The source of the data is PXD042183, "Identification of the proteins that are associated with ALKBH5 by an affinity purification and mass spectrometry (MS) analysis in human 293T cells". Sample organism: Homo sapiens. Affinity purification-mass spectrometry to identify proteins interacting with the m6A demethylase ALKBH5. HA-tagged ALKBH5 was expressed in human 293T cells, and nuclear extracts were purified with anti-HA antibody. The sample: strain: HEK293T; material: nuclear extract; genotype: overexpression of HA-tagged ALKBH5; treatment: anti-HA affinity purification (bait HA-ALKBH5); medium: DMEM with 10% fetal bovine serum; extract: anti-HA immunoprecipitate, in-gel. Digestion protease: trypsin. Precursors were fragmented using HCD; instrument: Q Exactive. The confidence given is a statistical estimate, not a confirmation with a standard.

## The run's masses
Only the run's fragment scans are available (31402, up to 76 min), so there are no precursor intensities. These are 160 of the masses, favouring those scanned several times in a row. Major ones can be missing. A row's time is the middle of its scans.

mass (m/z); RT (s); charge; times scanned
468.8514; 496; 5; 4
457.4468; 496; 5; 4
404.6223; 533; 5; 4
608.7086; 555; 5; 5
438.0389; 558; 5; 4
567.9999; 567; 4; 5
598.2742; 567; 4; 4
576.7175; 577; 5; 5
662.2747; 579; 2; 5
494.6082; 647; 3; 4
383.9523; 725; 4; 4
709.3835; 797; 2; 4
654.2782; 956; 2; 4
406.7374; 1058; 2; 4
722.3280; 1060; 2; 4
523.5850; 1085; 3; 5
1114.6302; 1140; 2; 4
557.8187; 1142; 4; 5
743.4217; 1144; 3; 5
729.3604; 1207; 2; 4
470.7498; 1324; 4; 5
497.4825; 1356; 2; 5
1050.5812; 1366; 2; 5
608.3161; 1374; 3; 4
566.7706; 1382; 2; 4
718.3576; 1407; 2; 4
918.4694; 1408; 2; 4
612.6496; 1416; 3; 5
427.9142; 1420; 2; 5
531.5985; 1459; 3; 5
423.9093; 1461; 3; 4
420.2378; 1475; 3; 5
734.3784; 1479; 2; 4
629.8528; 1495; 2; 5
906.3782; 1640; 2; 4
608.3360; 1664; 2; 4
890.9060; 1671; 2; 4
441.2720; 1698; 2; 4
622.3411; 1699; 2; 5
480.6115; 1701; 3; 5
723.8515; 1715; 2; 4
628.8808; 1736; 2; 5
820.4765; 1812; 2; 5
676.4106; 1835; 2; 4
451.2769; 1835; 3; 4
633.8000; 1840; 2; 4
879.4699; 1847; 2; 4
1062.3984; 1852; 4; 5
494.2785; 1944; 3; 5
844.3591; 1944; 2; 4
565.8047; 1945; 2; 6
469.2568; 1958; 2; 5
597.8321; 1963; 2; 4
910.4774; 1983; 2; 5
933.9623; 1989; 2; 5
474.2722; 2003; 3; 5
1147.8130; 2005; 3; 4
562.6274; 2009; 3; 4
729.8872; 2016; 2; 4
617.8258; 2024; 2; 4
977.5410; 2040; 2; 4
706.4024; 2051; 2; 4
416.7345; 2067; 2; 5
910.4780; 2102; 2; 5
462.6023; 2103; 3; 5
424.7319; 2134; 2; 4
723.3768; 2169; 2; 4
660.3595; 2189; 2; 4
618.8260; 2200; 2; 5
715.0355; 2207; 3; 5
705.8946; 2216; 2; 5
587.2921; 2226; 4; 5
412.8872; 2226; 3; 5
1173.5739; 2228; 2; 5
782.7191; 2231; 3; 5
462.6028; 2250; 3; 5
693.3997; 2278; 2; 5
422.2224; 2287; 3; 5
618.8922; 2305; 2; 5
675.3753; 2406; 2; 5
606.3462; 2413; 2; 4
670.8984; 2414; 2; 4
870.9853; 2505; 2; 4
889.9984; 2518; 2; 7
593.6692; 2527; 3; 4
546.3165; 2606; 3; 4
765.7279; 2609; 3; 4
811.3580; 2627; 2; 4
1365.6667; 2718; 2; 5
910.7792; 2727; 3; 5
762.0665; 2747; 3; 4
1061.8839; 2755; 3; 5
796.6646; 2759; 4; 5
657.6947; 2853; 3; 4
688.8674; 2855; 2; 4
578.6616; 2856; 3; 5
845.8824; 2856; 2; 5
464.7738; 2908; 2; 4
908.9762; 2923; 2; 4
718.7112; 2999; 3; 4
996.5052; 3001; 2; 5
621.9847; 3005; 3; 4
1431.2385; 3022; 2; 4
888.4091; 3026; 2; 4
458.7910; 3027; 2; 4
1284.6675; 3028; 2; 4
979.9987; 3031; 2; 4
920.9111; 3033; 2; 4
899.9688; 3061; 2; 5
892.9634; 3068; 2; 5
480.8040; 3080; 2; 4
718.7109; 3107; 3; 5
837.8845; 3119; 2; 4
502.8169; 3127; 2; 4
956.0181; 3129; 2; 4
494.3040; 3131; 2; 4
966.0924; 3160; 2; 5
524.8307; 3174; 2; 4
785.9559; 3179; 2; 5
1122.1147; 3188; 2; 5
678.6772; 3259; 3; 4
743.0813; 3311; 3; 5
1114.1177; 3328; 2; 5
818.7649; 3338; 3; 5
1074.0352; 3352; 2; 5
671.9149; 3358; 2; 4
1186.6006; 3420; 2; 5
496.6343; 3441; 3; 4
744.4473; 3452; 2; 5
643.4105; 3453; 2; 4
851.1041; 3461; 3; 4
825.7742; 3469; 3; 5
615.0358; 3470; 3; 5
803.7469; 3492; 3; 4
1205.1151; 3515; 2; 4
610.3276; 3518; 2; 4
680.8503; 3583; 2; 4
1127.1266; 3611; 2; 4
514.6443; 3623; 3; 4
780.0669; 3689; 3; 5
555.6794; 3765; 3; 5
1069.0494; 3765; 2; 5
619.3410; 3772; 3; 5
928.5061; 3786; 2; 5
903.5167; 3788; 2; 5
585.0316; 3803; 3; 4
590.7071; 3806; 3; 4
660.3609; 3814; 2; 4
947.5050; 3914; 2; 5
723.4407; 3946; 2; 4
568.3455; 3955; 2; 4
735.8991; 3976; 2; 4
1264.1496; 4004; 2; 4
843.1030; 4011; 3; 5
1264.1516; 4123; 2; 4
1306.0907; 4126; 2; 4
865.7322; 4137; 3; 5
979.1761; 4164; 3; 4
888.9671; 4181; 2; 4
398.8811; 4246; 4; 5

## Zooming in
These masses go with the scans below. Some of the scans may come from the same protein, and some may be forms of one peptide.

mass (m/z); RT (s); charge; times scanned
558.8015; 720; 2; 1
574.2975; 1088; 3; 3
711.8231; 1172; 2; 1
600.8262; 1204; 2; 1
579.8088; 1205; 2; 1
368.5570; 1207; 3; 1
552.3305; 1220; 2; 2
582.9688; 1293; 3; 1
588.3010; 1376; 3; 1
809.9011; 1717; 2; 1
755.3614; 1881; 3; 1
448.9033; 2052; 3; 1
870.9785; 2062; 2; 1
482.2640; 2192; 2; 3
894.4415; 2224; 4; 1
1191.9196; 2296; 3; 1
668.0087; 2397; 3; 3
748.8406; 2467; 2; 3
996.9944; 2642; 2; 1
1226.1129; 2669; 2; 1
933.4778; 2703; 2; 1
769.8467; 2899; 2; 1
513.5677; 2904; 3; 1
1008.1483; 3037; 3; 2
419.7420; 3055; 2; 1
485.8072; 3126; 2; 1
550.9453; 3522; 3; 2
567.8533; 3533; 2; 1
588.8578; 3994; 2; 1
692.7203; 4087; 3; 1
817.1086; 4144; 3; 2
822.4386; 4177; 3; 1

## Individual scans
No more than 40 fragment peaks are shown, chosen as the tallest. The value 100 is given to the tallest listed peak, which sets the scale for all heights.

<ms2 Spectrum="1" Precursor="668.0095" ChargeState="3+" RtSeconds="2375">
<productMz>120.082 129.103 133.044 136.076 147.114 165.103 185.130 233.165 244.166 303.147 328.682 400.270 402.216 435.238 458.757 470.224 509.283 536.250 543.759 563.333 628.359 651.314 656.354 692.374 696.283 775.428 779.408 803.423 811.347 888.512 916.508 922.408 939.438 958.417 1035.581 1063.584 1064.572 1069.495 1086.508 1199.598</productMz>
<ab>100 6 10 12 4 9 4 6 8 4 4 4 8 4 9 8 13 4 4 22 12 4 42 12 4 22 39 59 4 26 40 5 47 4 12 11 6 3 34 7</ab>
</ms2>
Fragment assignments:
120.082 immonium F
803.423 b7
939.438 y7
656.354 b6
916.508 b8
779.408 y6
1086.508 y8
888.512 a8
775.428 a7
563.333 y4
509.283 b5
136.076 immonium Y
1035.581 a9
628.359 a6
692.374 y5
1063.584 b9
133.044 immonium C(cam)
458.757 b8^2
244.166 y2
470.224 y7^2
402.216 b7^2
1199.598 y9
129.103 y1-H2O
922.408 y7-NH3
536.250 SEYR internal
147.114 y1
543.759 y8^2
400.270 y3
328.682 b6^2
Peptide call: RPPSAFFLFC[Carbamidomethyl]SEYRPK
ID confidence: 99%
Next best: none close
Protein: High mobility group protein B1 (HMGB1, P09429)

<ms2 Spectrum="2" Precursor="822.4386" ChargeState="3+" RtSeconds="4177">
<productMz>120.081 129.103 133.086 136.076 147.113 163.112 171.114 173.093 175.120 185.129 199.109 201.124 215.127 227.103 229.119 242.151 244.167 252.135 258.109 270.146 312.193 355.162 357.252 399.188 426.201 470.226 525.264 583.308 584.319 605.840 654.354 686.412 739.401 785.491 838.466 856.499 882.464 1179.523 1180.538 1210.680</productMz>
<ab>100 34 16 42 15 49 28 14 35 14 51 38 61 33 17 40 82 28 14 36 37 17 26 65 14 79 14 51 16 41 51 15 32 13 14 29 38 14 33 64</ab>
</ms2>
Fragment assignments:
244.167 y2
470.226 b4
399.188 b3
1210.680 y11
654.354 b6
583.308 b5
199.109 EP-CO internal
605.840 y11^2
242.151 a2
201.124 LD-CO internal
882.464 b8
312.193 TLP internal
270.146 b2
129.103 y1-H2O
227.103 EP internal
171.114 AV internal
252.135 b2-H2O
357.252 y3
229.119 LD internal
355.162 PEQ internal
686.412 y6
147.113 y1
258.109 EQ internal
185.129 AL internal
426.201 PEQA internal
785.491 y7
Peptide call: [Acetyl]-NLEALALDLMEPEQAVDLTLPK
ID confidence: 90%
Next best: none close
Protein: X-ray repair cross-complementing protein 6 (XRCC6, P12956)

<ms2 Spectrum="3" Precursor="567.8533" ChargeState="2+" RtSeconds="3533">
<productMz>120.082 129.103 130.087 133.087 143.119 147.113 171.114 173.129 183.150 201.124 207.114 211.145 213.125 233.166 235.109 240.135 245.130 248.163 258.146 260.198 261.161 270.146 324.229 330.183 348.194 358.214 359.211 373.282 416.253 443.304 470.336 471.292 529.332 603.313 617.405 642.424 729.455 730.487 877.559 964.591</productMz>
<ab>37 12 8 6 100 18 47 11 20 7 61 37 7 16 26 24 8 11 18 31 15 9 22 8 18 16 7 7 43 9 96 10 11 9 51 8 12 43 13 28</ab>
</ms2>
Fragment assignments:
143.119 a2
470.336 y4
207.114 SF-CO internal
617.405 y5
171.114 b2
730.487 y6
211.145 PL internal
120.082 immonium F
260.198 y2
964.591 y8
235.109 SF internal
240.135 b3-H2O
324.229 PLL internal
183.150 PL-CO internal
147.113 y1
258.146 b3
348.194 LSF internal
233.166 FL-CO internal
358.214 LFP internal
261.161 FL internal
877.559 y7
129.103 y1-H2O
173.129 LS-CO internal
245.130 FP internal
130.087 y1-NH3
330.183 LSF-H2O internal
201.124 LS internal
373.282 y3
Peptide call: GLSFLFPLLK
ID confidence: 99%
Next best: none close
Protein: Eukaryotic translation initiation factor 4 gamma 2 (EIF4G2, P78344)
Further peaks fit a co-eluting peptide: TPIGSFLGSLSLLPATK, charge 3, m/z 568.00; its peaks: y2 248.163, y4 416.253, b6 603.313, y6 642.424, y7 729.455

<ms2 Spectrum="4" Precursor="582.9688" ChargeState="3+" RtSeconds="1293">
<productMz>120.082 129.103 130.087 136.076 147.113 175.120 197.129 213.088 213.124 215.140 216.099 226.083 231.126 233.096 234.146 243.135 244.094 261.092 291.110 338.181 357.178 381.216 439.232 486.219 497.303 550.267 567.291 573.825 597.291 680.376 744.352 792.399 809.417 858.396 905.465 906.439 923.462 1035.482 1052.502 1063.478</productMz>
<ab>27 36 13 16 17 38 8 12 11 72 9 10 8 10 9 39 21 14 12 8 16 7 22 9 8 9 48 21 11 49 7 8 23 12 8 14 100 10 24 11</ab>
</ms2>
Fragment assignments: no assignments
Peptide call: unknown

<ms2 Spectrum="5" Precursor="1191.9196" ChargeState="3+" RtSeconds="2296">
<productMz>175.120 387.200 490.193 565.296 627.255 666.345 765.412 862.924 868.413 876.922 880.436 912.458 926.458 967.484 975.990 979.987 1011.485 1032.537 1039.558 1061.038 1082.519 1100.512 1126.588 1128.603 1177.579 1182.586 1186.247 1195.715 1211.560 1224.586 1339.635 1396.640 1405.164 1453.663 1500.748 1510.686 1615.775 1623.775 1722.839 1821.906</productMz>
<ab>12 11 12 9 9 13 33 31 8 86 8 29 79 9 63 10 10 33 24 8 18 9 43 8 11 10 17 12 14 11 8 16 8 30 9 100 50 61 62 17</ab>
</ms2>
Fragment assignments:
1510.686 y15
876.922 b16^2
975.990 b18^2
1722.839 y17
1623.775 y16
1615.775 b15
1126.588 b11
1032.537 b19^2
765.412 y7
1453.663 y14
1039.558 b10
1082.519 y10
1186.247 prec-NH3^3
1821.906 y18
1396.640 y13
1211.560 y11
666.345 y6
490.193 PNYD internal
175.120 y1
387.200 b3
1224.586 y23^2
979.987 y19^2
1011.485 y9
967.484 b18-NH3^2
1500.748 b14
565.296 y5
627.255 PNYDH internal
868.413 b16-NH3^2
880.436 y8
1061.038 b20^2
1405.164 b27^2
Peptide call: TERPVNSAALSPNYDHVVLGGGQEAMDVTTTSTR
ID confidence: 99%
Next best: none close
Protein: Eukaryotic translation initiation factor 3 subunit I (EIF3I, Q13347)

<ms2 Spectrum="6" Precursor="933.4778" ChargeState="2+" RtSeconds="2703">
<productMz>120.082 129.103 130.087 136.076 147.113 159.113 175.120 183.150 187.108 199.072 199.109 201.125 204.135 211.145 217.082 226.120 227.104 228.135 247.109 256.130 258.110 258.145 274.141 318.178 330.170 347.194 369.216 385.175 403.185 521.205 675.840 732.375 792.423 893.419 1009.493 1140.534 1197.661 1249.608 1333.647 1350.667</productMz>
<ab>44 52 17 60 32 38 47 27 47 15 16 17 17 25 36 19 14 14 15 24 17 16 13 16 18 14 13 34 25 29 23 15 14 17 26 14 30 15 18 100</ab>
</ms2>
Fragment assignments:
1350.667 y11
136.076 immonium Y
175.120 y1
120.082 immonium F
183.150 a2
211.145 b2
675.840 y11^2
1333.647 y11-NH3
1249.608 y10
369.216 b4
Peptide call: [Delta:H(2)C(2)]-LASAFTEEQAVLYNQR
ID confidence: 35%
Next best: another sequence or form 65%
Protein: Signal recognition particle subunit SRP68 (SRP68, Q9UHB9), if the peptide is right

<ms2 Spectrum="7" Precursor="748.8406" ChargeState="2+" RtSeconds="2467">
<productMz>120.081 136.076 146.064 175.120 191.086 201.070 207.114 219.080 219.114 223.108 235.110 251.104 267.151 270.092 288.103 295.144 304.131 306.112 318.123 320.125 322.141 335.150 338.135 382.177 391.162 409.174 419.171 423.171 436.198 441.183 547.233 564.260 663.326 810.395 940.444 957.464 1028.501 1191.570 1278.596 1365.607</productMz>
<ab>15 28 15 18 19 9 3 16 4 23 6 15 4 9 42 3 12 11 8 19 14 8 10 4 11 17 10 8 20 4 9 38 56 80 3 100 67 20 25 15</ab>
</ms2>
Fragment assignments:
957.464 y7
810.395 y6
1028.501 y8
663.326 y5
288.103 b3-H2O
564.260 y4
136.076 immonium Y
1278.596 y10
223.108 SY-CO internal
436.198 y3
1191.570 y9
320.125 SSY-H2O internal
191.086 a2
175.120 y1
409.174 SSYA internal
219.080 b2
251.104 SY internal
120.081 immonium F
322.141 SYA internal
304.131 SYA-H2O internal
306.112 b3
338.135 SSY internal
419.171 y3-NH3
547.233 y4-NH3
201.070 b2-H2O
335.150 y2
318.123 y2-NH3
235.110 YA internal
219.114 AF internal
267.151 FF-CO internal
382.177 YAF internal
207.114 YA-CO internal
295.144 FF internal
940.444 y7-NH3
Peptide call: MSSYAFFVQTC[Carbamidomethyl]R
ID confidence: 99%
Next best: none close
Protein: High mobility group protein B1 (HMGB1, P09429) (or a close relative)

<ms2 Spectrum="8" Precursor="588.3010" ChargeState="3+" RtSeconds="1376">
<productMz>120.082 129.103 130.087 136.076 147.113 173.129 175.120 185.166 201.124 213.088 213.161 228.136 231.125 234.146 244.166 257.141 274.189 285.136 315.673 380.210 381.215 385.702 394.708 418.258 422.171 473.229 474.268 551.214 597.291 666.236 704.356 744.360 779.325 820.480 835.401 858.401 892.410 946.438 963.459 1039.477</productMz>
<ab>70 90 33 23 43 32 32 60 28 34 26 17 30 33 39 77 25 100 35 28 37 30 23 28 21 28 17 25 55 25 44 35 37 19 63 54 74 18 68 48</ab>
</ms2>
Fragment assignments:
129.103 y1-H2O
120.082 immonium F
597.291 y5
858.401 y7
147.113 y1
381.215 y3
744.360 y6
315.673 b5-H2O^2
130.087 y1-NH3
234.146 y2
418.258 b3-H2O
394.708 b7-H2O^2
Peptide call: [Acetyl]-KKHPDASVNFSEFSK
ID confidence: 30%
Next best: K[Acetyl]KHPDASVNFSEFSK 5%; another sequence or form 65%
The peaks do not settle the modification site.
Protein: High mobility group protein B1 (HMGB1, P09429), if the peptide is right

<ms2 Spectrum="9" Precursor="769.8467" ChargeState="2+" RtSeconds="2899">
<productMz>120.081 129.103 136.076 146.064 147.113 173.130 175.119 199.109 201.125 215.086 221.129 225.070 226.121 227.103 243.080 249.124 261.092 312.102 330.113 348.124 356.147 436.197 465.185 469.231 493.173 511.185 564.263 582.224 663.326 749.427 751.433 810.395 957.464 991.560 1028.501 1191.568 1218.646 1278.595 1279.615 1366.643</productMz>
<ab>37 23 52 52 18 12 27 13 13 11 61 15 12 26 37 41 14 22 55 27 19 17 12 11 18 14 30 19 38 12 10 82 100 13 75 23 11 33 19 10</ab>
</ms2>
Against scan 7, the neutral mass is about 42.01 Da heavier. Shared peaks include scan 7's y3, y4, y5, y6, y7, y8, y9 and y10. Shifted by that mass: that scan's b2 to 261.092, b3 to 348.124.
Fragment assignments:
957.464 y7
810.395 y6
1028.501 y8
330.113 b3-H2O
136.076 immonium Y
146.064 a1
663.326 y5
120.081 immonium F
243.080 b2-H2O
1278.595 y10
564.263 y4
348.124 b3
175.119 y1
1191.568 y9
582.224 b5
493.173 b4-H2O
436.197 y3
261.092 b2
511.185 b4
Peptide call: [Acetyl]-MSSYAFFVQTC[Carbamidomethyl]R
ID confidence: 90%
Next best: none close
Protein: High mobility group protein B1 (HMGB1, P09429) (or a close relative)

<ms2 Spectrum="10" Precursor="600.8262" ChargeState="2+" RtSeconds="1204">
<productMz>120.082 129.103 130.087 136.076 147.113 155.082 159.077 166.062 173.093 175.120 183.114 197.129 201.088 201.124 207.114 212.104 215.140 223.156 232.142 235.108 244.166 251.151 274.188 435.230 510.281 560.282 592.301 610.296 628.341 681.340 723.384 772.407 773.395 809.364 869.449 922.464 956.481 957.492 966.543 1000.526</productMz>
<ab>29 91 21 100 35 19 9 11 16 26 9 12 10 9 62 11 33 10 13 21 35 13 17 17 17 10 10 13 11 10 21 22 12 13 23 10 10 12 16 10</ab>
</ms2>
Fragment assignments:
136.076 immonium Y
129.103 y1-H2O
207.114 a2
147.113 y1
244.166 y2
235.108 b2
130.087 y1-NH3
510.281 y10-H2O^2
966.543 y9
957.492 b9
Peptide call: YASSANLHLPK
ID confidence: 90%
Next best: none close
Protein: Alpha-1-antiproteinase (SERPINA1, P34955, Bos taurus), a common contaminant

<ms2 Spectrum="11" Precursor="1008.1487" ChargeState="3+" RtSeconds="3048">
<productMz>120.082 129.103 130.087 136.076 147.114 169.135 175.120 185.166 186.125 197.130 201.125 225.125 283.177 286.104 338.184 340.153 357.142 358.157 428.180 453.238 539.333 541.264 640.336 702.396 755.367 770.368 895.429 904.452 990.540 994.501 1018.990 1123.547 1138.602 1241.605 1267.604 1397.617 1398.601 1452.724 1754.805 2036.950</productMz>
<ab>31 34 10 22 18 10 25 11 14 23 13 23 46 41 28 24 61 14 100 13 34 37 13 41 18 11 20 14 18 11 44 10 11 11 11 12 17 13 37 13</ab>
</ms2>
Fragment assignments: no assignments
Peptide call: not identified

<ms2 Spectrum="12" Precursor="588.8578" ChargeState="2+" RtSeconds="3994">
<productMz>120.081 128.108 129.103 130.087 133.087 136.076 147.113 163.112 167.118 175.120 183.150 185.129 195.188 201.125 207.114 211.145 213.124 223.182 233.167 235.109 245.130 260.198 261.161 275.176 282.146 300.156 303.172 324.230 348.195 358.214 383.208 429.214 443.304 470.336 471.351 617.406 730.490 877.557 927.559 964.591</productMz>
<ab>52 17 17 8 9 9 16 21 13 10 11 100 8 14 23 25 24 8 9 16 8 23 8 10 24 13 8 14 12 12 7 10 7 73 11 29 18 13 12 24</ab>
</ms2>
Against scan 3, the neutral mass is about 42.01 Da heavier. Shared peaks include scan 3's y1, y2, y4, y5, y6, y7 and y8. Moved by the same mass: that scan's b2 to 213.124, b3 to 300.156.
Fragment assignments:
185.129 a2
470.336 y4
120.081 immonium F
617.406 y5
211.145 PL internal
964.591 y8
213.124 b2
282.146 b3-H2O
207.114 SF-CO internal
260.198 y2
730.490 y6
129.103 y1-H2O
147.113 y1
235.109 SF internal
324.230 PLL internal
201.125 LS internal
877.557 y7
300.156 b3
358.214 LFP internal
348.195 LSF internal
183.150 PL-CO internal
429.214 b4-H2O
233.167 FL-CO internal
261.161 FL internal
245.130 FP internal
130.087 y1-NH3
Peptide call: [Acetyl]-GLSFLFPLLK
ID confidence: 85%
Next best: another sequence or form 15%
Protein: Eukaryotic translation initiation factor 4 gamma 2 (EIF4G2, P78344)

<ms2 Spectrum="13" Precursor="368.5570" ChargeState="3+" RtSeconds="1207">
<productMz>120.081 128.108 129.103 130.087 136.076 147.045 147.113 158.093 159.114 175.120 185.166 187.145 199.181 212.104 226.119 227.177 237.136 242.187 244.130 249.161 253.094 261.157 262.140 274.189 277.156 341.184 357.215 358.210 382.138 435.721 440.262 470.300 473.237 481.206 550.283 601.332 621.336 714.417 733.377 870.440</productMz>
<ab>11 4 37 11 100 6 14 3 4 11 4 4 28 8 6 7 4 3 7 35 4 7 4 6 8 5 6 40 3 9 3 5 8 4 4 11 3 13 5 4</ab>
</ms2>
Fragment assignments:
136.076 immonium Y
358.210 y3
129.103 y1-H2O
249.161 a2
199.181 LI-CO internal
147.113 y1
714.417 y6
601.332 y5
130.087 y1-NH3
212.104 PN internal
277.156 b2
473.237 y4
261.157 y2
244.130 y2-NH3
227.177 LI internal
357.215 LKD internal
341.184 y3-NH3
470.300 ILKD internal
242.187 LK internal
Peptide call: YLILKDPNK
ID confidence: 99%
Next best: none close
Protein: Eukaryotic translation initiation factor 3 subunit D (EIF3D, O15371)

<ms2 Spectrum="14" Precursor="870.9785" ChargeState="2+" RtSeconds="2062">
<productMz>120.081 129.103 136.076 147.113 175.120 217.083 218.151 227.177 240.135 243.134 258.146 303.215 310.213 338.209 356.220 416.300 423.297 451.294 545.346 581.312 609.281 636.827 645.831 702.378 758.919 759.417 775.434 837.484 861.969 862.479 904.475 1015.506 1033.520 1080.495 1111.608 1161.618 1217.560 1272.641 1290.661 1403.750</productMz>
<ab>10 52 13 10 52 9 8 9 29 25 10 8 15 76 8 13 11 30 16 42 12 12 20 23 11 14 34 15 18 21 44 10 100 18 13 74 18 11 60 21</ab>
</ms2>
Fragment assignments:
1033.520 y8
338.209 b3
1161.618 y9
1290.661 y10
175.120 y1
904.475 y7
581.312 y9^2
775.434 y6
451.294 b4
240.135 EK-H2O internal
243.134 LE internal
702.378 y11^2
1403.750 y11
645.831 y10^2
861.969 prec-H2O^2
545.346 y4
310.213 a3
759.417 y12^2 M+1
416.300 y3
636.827 y10-H2O^2
758.919 y12^2
423.297 a4
1272.641 y10-H2O
1015.506 y8-H2O
258.146 EK internal
227.177 II internal
356.220 ILE internal
303.215 y2
Peptide call: [Gln->pyro-Glu]-QIILEKEETEELKR
ID confidence: 99%
Next best: none close
Protein: X-ray repair cross-complementing protein 6 (XRCC6, P12956)

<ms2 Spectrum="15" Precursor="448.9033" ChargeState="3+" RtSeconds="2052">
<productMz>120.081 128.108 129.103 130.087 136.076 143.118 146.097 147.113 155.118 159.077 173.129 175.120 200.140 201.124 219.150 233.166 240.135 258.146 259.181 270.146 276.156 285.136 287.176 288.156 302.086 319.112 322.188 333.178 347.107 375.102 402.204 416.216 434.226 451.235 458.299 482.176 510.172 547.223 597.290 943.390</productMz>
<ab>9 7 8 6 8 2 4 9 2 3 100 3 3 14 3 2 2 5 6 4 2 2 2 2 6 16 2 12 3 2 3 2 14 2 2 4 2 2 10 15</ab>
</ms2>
Fragment assignments:
147.113 y1
120.081 immonium F
129.103 y1-H2O
130.087 y1-NH3
259.181 a2
258.146 y2-NH3
402.204 b3
287.176 b2
Peptide call: [Delta:H(2)C(2)]-LFDSTTLEHQK
ID confidence: 30%
Next best: LSMKEREHGEK via the M+1 peak 5%; another sequence or form 65%
The evidence is split between these peptides.
Protein: Eukaryotic translation initiation factor 3 subunit I (EIF3I, Q13347), if the peptide is right

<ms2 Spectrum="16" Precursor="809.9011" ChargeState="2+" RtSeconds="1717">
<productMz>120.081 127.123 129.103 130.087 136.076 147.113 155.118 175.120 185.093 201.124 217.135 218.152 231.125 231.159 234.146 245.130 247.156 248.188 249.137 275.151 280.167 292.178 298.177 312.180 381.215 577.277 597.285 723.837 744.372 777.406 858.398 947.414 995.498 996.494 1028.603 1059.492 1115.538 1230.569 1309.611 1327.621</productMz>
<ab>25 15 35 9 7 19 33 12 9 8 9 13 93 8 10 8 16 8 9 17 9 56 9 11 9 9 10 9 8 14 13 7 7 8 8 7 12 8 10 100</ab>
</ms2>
Fragment assignments:
1327.621 y12
292.178 b2
129.103 y1-H2O
155.118 b1
120.081 immonium F
147.113 y1
275.151 b2-NH3
127.123 a1
858.398 y7
1115.538 y10
234.146 y2
597.285 y5
1309.611 y12-H2O
381.215 y3
130.087 y1-NH3
723.837 y13-H2O^2
1230.569 y11
744.372 b7-NH3
Peptide call: [Delta:H(2)C(2)]-KHPDASVNFSEFSK
ID confidence: 80%
Next best: another sequence or form 20%
Protein: High mobility group protein B1 (HMGB1, P09429), if the peptide is right

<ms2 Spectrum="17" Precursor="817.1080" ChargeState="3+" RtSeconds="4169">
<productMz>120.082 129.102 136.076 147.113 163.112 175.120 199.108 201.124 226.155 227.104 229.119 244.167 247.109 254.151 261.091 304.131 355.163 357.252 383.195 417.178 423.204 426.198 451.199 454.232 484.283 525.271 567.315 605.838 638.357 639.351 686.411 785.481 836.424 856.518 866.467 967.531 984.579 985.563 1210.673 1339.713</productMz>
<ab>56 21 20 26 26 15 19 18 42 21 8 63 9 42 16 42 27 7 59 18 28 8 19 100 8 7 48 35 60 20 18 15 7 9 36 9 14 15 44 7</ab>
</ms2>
Compared with scan 2, this peptide measures about 15.99 Da lighter. Recurring here: that scan's y1, y2, y3, y6, y7, y11 and y11^2. Shifted by that mass: scan 2's b2 to 254.151, b3 to 383.195, b4 to 454.232, b5 to 567.315, b6 to 638.357.
Fragment assignments:
454.232 b4
244.167 y2
638.357 b6
383.195 b3
567.315 b5
1210.673 y11
254.151 b2
226.155 a2
866.467 b8
605.838 y11^2
355.163 PEQ internal
147.113 y1
227.104 EP internal
129.102 y1-H2O
199.108 EP-CO internal
686.411 y6
201.124 LD-CO internal
261.091 ME internal
785.481 y7
984.579 y9
856.518 y8
426.198 PEQA internal
484.283 y9-NH3^2
229.119 LD internal
1339.713 y12
525.271 PEQAV internal
357.252 y3
Peptide call: [Delta:H(2)C(2)]-NLEALALDLMEPEQAVDLTLPK
ID confidence: 90%
Next best: none close
Protein: X-ray repair cross-complementing protein 6 (XRCC6, P12956)

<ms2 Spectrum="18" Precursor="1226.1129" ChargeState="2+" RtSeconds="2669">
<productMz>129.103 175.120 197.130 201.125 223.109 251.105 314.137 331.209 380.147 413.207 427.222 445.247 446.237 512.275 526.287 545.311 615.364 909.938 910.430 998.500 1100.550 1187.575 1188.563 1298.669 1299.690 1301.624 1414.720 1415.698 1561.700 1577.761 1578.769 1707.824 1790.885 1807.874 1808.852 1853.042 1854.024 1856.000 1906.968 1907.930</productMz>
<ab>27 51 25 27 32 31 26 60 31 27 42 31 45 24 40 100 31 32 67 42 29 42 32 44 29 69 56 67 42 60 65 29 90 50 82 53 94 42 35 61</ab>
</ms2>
Fragment assignments:
1808.852 y17
1415.698 y14
1578.769 y15
1907.930 y18
331.209 y3
175.120 y1
427.222 b4-H2O
1187.575 y12
1561.700 y15-NH3
526.287 b5-H2O
445.247 y4
615.364 y6
1707.824 b16
1100.550 y11
197.130 b2-H2O
Peptide call: LTETVVTEYLN[Deamidated]SGNANEAVNGVR
ID confidence: 20%
Next best: LTETVVTEYLNSGNANEAVNGVR via the M+1 peak 5%; another sequence or form 75%
A deamidated peptide is hard to tell from a heavier isotope of the unmodified one.
Protein: Eukaryotic translation initiation factor 4 gamma 2 (EIF4G2, P78344), if the peptide is right

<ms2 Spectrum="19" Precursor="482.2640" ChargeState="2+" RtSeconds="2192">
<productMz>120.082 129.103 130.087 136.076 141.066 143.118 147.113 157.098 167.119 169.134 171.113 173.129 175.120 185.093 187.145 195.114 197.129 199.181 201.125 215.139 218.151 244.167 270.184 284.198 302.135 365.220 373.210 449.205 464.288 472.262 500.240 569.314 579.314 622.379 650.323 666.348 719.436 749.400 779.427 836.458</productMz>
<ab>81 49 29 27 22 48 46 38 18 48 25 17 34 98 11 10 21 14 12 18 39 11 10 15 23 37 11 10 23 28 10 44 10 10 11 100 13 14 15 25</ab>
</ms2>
Fragment assignments:
666.348 y5
185.093 b2
120.082 immonium F
129.103 y1-H2O
147.113 y1
157.098 a2
130.087 y1-NH3
779.427 y6
270.184 a3
Peptide call: SPLKEFDK
ID confidence: 90%
Next best: none close
Protein: Membrane protein MLC1 (MLC1, Q15049)

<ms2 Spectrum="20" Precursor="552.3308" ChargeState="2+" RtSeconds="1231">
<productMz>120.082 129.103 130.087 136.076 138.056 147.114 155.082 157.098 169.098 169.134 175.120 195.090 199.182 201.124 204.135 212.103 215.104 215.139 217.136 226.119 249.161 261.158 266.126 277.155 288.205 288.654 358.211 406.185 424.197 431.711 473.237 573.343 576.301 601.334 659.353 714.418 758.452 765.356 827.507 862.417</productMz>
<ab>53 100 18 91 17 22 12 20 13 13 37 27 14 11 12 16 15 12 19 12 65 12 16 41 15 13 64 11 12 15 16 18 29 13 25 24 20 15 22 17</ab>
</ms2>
Same neutral mass as scan 13, at another charge and at about the same time. The peaks in common include that scan's b2, y1, y2, y3, y4, y5 and y6.
Fragment assignments:
129.103 y1-H2O
136.076 immonium Y
249.161 a2
358.211 y3
277.155 b2
714.418 y6
827.507 y7
147.114 y1
130.087 y1-NH3
473.237 y4
601.334 y5
261.158 y2
Peptide call: YLILKDPNK
ID confidence: 99%
Next best: none close
Protein: Eukaryotic translation initiation factor 3 subunit D (EIF3D, O15371)

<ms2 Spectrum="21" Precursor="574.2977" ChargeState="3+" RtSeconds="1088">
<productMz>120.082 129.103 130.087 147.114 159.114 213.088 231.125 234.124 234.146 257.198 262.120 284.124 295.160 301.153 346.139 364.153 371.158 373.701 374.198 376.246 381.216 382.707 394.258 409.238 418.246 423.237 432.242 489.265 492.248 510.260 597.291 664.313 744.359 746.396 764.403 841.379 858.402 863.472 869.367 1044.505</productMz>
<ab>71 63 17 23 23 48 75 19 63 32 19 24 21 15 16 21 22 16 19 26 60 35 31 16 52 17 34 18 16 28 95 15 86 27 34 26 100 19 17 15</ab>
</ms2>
Fragment assignments:
858.402 y7
597.291 y5
744.359 y6
120.082 immonium F
129.103 b2^2
234.146 y2
381.216 y3
213.088 PD internal
382.707 b7^2
432.242 b8^2
764.403 b7
257.198 b2
394.258 b3
510.260 y4
746.396 b7-H2O
841.379 y7-NH3
376.246 b3-H2O
284.124 PDA internal
147.114 y1
371.158 PDAS internal
295.160 b5-NH3^2
364.153 FSE internal
374.198 b7-NH3^2
863.472 b8
262.120 NF internal
234.124 NF-CO internal
489.265 b9^2
423.237 b8-H2O^2
130.087 y1-NH3
346.139 FSE-H2O internal
492.248 y4-H2O
373.701 b7-H2O^2
664.313 y12^2
301.153 SVN internal
1044.505 y9
Peptide call: KKHPDASVNFSEFSK
ID confidence: 99%
Next best: none close
Protein: High mobility group protein B1 (HMGB1, P09429)

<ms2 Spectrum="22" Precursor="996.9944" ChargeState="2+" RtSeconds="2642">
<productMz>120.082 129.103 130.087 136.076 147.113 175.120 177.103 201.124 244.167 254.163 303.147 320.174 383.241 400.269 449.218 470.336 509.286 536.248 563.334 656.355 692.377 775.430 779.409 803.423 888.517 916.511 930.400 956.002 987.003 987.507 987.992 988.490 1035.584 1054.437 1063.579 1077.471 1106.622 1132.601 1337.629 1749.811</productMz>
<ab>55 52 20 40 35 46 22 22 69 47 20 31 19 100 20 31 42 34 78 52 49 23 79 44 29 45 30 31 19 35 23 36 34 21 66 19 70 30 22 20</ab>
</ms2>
Against scan 1, this peptide measures about 9.03 Da lighter. Shared peaks include that scan's b8, b9, y1, y2, y3, y4, y5 and y6. Shifted by that mass: scan 1's y7 to 930.400, y8 to 1077.471.
Fragment assignments:
400.269 y3
779.409 y6
563.334 y4
244.167 y2
1063.579 b9
120.082 immonium F
656.355 b6
129.103 y1-H2O
692.377 y5
254.163 b2
916.511 b8
803.423 b7
509.286 b5
136.076 immonium Y
988.490 prec-H2O^2 M+1
147.113 y1
536.248 SEYR internal
1035.584 a9
320.174 YR internal
930.400 y7
888.517 a8
987.992 prec-H2O^2
775.430 a7
1337.629 y10
1749.811 b14
449.218 EYR internal
130.087 y1-NH3
383.241 y3-NH3
1077.471 y8
Peptide call: RPPSAFFLFC[Trioxidation]SEYRPK
ID confidence: 90%
Next best: none close
Protein: High mobility group protein B1 (HMGB1, P09429)

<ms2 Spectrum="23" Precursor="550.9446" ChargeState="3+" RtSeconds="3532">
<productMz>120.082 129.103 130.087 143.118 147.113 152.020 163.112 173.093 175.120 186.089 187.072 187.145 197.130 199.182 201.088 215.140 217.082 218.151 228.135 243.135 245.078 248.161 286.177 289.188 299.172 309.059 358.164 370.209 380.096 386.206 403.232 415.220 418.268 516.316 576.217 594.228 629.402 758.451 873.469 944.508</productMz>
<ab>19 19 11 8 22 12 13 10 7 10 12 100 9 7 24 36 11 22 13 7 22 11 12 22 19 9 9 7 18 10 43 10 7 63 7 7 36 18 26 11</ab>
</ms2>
Fragment assignments: no assignments
Peptide call: unidentified

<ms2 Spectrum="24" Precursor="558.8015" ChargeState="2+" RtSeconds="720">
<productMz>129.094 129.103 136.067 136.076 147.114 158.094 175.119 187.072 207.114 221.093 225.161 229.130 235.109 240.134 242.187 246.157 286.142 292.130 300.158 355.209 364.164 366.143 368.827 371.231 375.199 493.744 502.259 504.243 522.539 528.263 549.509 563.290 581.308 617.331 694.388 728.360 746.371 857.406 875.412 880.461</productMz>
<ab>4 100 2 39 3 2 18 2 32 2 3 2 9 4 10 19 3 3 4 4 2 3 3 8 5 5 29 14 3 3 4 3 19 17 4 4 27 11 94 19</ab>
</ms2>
Fragment assignments:
875.412 y7
502.259 y8^2
746.371 y6
246.157 y2
175.119 y1
617.331 y5
504.243 y4
857.406 y7-H2O
242.187 b2
371.231 b3
375.199 y3
493.744 y8-NH3^2
728.360 y6-H2O
225.161 b2-NH3
158.094 y1-NH3
229.130 y2-NH3
Peptide call: LKEELEEAR
ID confidence: 99%
Next best: none close
Protein: Eukaryotic translation initiation factor 4 gamma 1 (EIF4G1, Q04637)

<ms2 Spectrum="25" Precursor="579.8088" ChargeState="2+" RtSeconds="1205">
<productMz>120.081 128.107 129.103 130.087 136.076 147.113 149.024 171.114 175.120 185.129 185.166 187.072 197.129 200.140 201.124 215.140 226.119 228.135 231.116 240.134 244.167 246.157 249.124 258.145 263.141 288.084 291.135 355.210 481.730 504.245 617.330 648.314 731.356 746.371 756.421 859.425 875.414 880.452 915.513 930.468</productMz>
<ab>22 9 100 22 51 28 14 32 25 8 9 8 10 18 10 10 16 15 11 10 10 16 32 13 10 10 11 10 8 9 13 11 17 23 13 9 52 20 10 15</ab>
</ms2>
Against scan 24, the neutral mass is about 42.01 Da heavier. Shared peaks include scan 24's y1, y2, y4, y5, y6 and y7.
Fragment assignments:
875.414 y7
175.120 y1
746.371 y6
246.157 y2
617.330 y5
504.245 y4
128.107 a1
Peptide call: [Acetyl]-LKEELEEAR
ID confidence: 90%
Next best: none close
Protein: Eukaryotic translation initiation factor 4 gamma 1 (EIF4G1, Q04637)

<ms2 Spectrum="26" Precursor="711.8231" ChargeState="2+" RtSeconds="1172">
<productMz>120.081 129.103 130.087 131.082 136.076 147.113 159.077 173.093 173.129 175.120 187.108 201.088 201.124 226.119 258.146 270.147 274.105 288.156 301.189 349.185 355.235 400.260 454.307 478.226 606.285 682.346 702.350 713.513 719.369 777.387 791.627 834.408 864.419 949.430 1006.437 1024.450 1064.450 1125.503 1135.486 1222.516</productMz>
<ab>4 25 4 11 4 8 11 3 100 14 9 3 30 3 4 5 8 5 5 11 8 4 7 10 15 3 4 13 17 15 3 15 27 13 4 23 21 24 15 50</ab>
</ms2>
Fragment assignments:
173.129 a2
1222.516 y11
201.124 b2
1064.450 y9
719.369 y6
1135.486 y10
606.285 y5
175.120 y1
949.430 y8
349.185 y3
159.077 SA internal
131.082 SA-CO internal
478.226 y4
274.105 SAD internal
270.147 b3-H2O
288.156 b3
702.350 y6-NH3
Peptide call: SISADDDLQESSR
ID confidence: 99%
Next best: none close
Protein: Negative elongation factor E (NELFE, P18615)

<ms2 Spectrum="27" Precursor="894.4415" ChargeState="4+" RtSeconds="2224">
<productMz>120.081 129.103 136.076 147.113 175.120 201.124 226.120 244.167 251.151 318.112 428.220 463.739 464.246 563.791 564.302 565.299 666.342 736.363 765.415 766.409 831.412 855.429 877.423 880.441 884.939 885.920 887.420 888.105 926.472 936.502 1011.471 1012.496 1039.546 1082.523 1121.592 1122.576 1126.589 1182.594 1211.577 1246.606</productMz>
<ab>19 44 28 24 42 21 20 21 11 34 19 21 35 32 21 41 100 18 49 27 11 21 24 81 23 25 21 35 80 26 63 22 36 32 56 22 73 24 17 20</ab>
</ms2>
Fragment assignments:
666.342 y6
880.441 y8
926.472 b9
1126.589 b11
1011.471 y9
765.415 y7
175.120 y1
565.299 y5
1039.546 b10
464.246 y4
318.112 AMD internal
1082.523 y10
563.791 b11^2
136.076 immonium Y
201.124 LS internal
855.429 b8
463.739 b9^2
1246.606 b24^2
428.220 b8^2
1211.577 y11
831.412 b24^3
Peptide call: TERPVNSAALSPNYDHVVLGGGQEAMDVTTTSTR via the M+1 peak
ID confidence: 50%
Next best: TERPVNSAALSPN[Deamidated]YDHVVLGGGQEAMDVTTTSTR 35%; another sequence or form 15%
A deamidated peptide is hard to tell from a heavier isotope of the unmodified one.
Protein: Eukaryotic translation initiation factor 3 subunit I (EIF3I, Q13347)

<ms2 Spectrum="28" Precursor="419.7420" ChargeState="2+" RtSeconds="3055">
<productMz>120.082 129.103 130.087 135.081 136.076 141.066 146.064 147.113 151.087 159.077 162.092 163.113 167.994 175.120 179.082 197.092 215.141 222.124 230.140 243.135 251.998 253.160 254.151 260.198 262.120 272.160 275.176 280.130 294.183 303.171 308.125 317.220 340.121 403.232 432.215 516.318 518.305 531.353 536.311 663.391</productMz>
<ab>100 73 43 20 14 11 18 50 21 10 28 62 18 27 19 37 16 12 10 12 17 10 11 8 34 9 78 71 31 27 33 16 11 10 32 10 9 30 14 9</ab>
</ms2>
Fragment assignments:
120.082 immonium F
275.176 a3
129.103 y1-H2O
147.113 y1
130.087 y1-NH3
432.215 b4
303.171 b3
536.311 y4
518.305 y4-H2O
260.198 y2
Peptide call: KSSEFLK
ID confidence: 95%
Next best: none close
Protein: Histone-lysine N-methyltransferase SETD2 (SETD2, Q9BYW2)

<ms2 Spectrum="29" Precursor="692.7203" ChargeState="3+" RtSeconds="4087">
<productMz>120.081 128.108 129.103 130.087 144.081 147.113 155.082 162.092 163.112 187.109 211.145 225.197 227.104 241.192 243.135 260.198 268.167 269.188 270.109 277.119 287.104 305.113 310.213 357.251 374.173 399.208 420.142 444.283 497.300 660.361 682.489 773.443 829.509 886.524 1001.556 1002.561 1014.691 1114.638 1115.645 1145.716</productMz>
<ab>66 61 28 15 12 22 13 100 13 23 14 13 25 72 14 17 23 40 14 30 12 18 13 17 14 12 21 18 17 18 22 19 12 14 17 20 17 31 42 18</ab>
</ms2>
Fragment assignments:
162.092 a1
120.081 immonium F
277.119 a2
129.103 y1-H2O
268.167 PGL internal
147.113 y1
682.489 y6
420.142 b3
1145.716 y10
305.113 b2
260.198 y2
130.087 y1-NH3
886.524 y16^2
270.109 DPG internal
310.213 PLV internal
399.208 PGLM internal
287.104 b2-H2O
Peptide call: [Acetyl]-FDDPGLMLMGFKPLVLLK
ID confidence: 35%
Next best: another sequence or form 65%
Protein: X-ray repair cross-complementing protein 6 (XRCC6, P12956), if the peptide is right

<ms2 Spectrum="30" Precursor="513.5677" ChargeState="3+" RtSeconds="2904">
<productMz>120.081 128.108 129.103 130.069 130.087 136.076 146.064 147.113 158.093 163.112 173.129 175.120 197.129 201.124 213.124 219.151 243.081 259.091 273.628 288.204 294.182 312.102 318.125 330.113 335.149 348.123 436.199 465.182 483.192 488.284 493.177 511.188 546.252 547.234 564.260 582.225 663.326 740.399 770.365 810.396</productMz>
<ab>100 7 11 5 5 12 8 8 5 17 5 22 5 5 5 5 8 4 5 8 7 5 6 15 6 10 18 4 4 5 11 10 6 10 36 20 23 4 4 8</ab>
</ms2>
Compared with scan 7, the neutral mass is about 42.01 Da heavier. The peaks in common include that scan's y1, y2, y3, y4, y5 and y6. Moved by the same mass: scan 7's b3 to 348.123.
Fragment assignments:
120.081 immonium F
564.260 y4
663.326 y5
175.120 y1
582.225 b5
436.199 y3
330.113 b3-H2O
136.076 immonium Y
493.177 b4-H2O
511.188 b4
547.234 y4-NH3
348.123 b3
810.396 y6
243.081 b2-H2O
146.064 a1
546.252 y4-H2O
318.125 y2-NH3
335.149 y2
158.093 y1-NH3
273.628 y4-H2O^2
483.192 a4
Peptide call: [Delta:H(2)C(2)]-M[Oxidation]SSYAFFVQTC[Carbamidomethyl]R
ID confidence: 90%
Next best: none close
Protein: High mobility group protein B1 (HMGB1, P09429) (or a close relative)

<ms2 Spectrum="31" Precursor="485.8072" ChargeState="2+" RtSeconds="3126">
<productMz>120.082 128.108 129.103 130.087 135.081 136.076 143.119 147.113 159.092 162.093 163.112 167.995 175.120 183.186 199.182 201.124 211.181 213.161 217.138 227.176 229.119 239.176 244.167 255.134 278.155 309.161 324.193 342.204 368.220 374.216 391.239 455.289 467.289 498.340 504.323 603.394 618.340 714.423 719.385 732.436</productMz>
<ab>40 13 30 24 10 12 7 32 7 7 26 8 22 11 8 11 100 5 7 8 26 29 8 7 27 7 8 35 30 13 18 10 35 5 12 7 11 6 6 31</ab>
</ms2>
Fragment assignments:
211.181 a2
342.204 EVL internal
467.289 b4
147.113 y1
732.436 y6
368.220 b3
129.103 y1-H2O
239.176 b2
278.155 y2
229.119 VE internal
130.087 y1-NH3
391.239 y3
374.216 y3-NH3
504.323 y4
201.124 VE-CO internal
455.289 EVLL internal
324.193 EVL-H2O internal
227.176 LL internal
199.182 LL-CO internal
603.394 y5
714.423 y6-H2O
213.161 VL internal
Peptide call: [Delta:H(2)C(2)]-IVEVLLMK
ID confidence: 85%
Next best: another sequence or form 15%
Protein: RNA-binding motif protein, X chromosome (RBMX, P38159) (or a close relative)

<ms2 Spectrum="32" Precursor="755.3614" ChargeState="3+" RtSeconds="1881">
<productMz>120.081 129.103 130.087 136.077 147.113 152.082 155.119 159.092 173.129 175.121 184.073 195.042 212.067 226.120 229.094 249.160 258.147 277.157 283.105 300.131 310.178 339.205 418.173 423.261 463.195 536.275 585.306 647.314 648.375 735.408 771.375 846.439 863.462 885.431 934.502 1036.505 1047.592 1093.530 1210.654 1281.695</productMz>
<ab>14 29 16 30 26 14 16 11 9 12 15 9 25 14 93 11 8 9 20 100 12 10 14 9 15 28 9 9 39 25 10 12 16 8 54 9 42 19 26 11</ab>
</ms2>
Fragment assignments:
136.077 immonium Y
129.103 y1-H2O
536.275 y4
147.113 y1
1093.530 y9
155.119 b1
130.087 y1-NH3
159.092 immonium W
585.306 b5
258.147 y2-H2O
885.431 b7
Peptide call: [Delta:H(2)C(2)]-KLGEMWNNTAADDKQPYEK
ID confidence: 30%
Next best: another sequence or form 70%
Protein: High mobility group protein B1 (HMGB1, P09429), if the peptide is right

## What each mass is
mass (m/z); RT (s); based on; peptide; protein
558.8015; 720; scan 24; LKEELEEAR; EIF4G1
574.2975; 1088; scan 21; KKHPDASVNFSEFSK; HMGB1
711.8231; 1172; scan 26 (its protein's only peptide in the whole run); SISADDDLQESSR; NELFE (rests on one peptide)
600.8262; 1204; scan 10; YASSANLHLPK; SERPINA1 of Bos taurus, a contaminant
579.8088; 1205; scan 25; [Acetyl]-LKEELEEAR; EIF4G1
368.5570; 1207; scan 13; YLILKDPNK; EIF3D
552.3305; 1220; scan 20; YLILKDPNK; EIF3D
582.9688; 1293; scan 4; not assigned; -
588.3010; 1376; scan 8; [Acetyl]-KKHPDASVNFSEFSK (only a guess); HMGB1, if the peptide is right
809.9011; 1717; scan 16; [Delta:H(2)C(2)]-KHPDASVNFSEFSK (uncertain); HMGB1, if the peptide is right
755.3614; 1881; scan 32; [Delta:H(2)C(2)]-KLGEMWNNTAADDKQPYEK (only a guess); HMGB1, if the peptide is right
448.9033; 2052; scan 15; [Delta:H(2)C(2)]-LFDSTTLEHQK (only a guess); EIF3I, if the peptide is right
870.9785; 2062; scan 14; [Gln->pyro-Glu]-QIILEKEETEELKR; XRCC6
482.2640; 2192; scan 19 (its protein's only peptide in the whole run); SPLKEFDK; MLC1 (rests on one peptide)
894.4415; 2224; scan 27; TERPVNSAALSPNYDHVVLGGGQEAMDVTTTSTR via the M+1 peak (uncertain); EIF3I
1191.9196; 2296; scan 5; TERPVNSAALSPNYDHVVLGGGQEAMDVTTTSTR; EIF3I
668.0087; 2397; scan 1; RPPSAFFLFC[Carbamidomethyl]SEYRPK; HMGB1
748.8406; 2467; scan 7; MSSYAFFVQTC[Carbamidomethyl]R; HMGB1 (or a close relative)
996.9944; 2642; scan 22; RPPSAFFLFC[Trioxidation]SEYRPK; HMGB1
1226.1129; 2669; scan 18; LTETVVTEYLN[Deamidated]SGNANEAVNGVR (only a guess); EIF4G2, if the peptide is right
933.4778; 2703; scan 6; [Delta:H(2)C(2)]-LASAFTEEQAVLYNQR (only a guess); SRP68, if the peptide is right
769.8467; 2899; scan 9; [Acetyl]-MSSYAFFVQTC[Carbamidomethyl]R; HMGB1 (or a close relative)
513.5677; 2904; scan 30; [Delta:H(2)C(2)]-M[Oxidation]SSYAFFVQTC[Carbamidomethyl]R; HMGB1 (or a close relative)
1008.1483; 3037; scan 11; not assigned; -
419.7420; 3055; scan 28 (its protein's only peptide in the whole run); KSSEFLK; SETD2 (rests on one peptide)
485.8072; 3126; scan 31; [Delta:H(2)C(2)]-IVEVLLMK; RBMX (or a close relative)
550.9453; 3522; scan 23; not assigned; -
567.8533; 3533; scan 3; GLSFLFPLLK; EIF4G2
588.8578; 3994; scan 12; [Acetyl]-GLSFLFPLLK; EIF4G2
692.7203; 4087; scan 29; [Acetyl]-FDDPGLMLMGFKPLVLLK (only a guess); XRCC6, if the peptide is right
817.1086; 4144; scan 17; [Delta:H(2)C(2)]-NLEALALDLMEPEQAVDLTLPK; XRCC6
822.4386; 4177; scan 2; [Acetyl]-NLEALALDLMEPEQAVDLTLPK; XRCC6

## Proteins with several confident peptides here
- Scans 1, 7, 9, 21, 22 and 30: 3 peptides of High mobility group protein B1 (HMGB1, P09429). These scans cover residues 13-24, 29-43 and 97-112 of its 215 residues. 1 of the peptides could also come from a close relative. Scans 8, 16 and 32 may belong here too.
- Scans 2, 14 and 17: 2 peptides of X-ray repair cross-complementing protein 6 (XRCC6, P12956). These scans cover residues 326-339 and 489-510 of its 609 residues. Scan 29 may belong here too.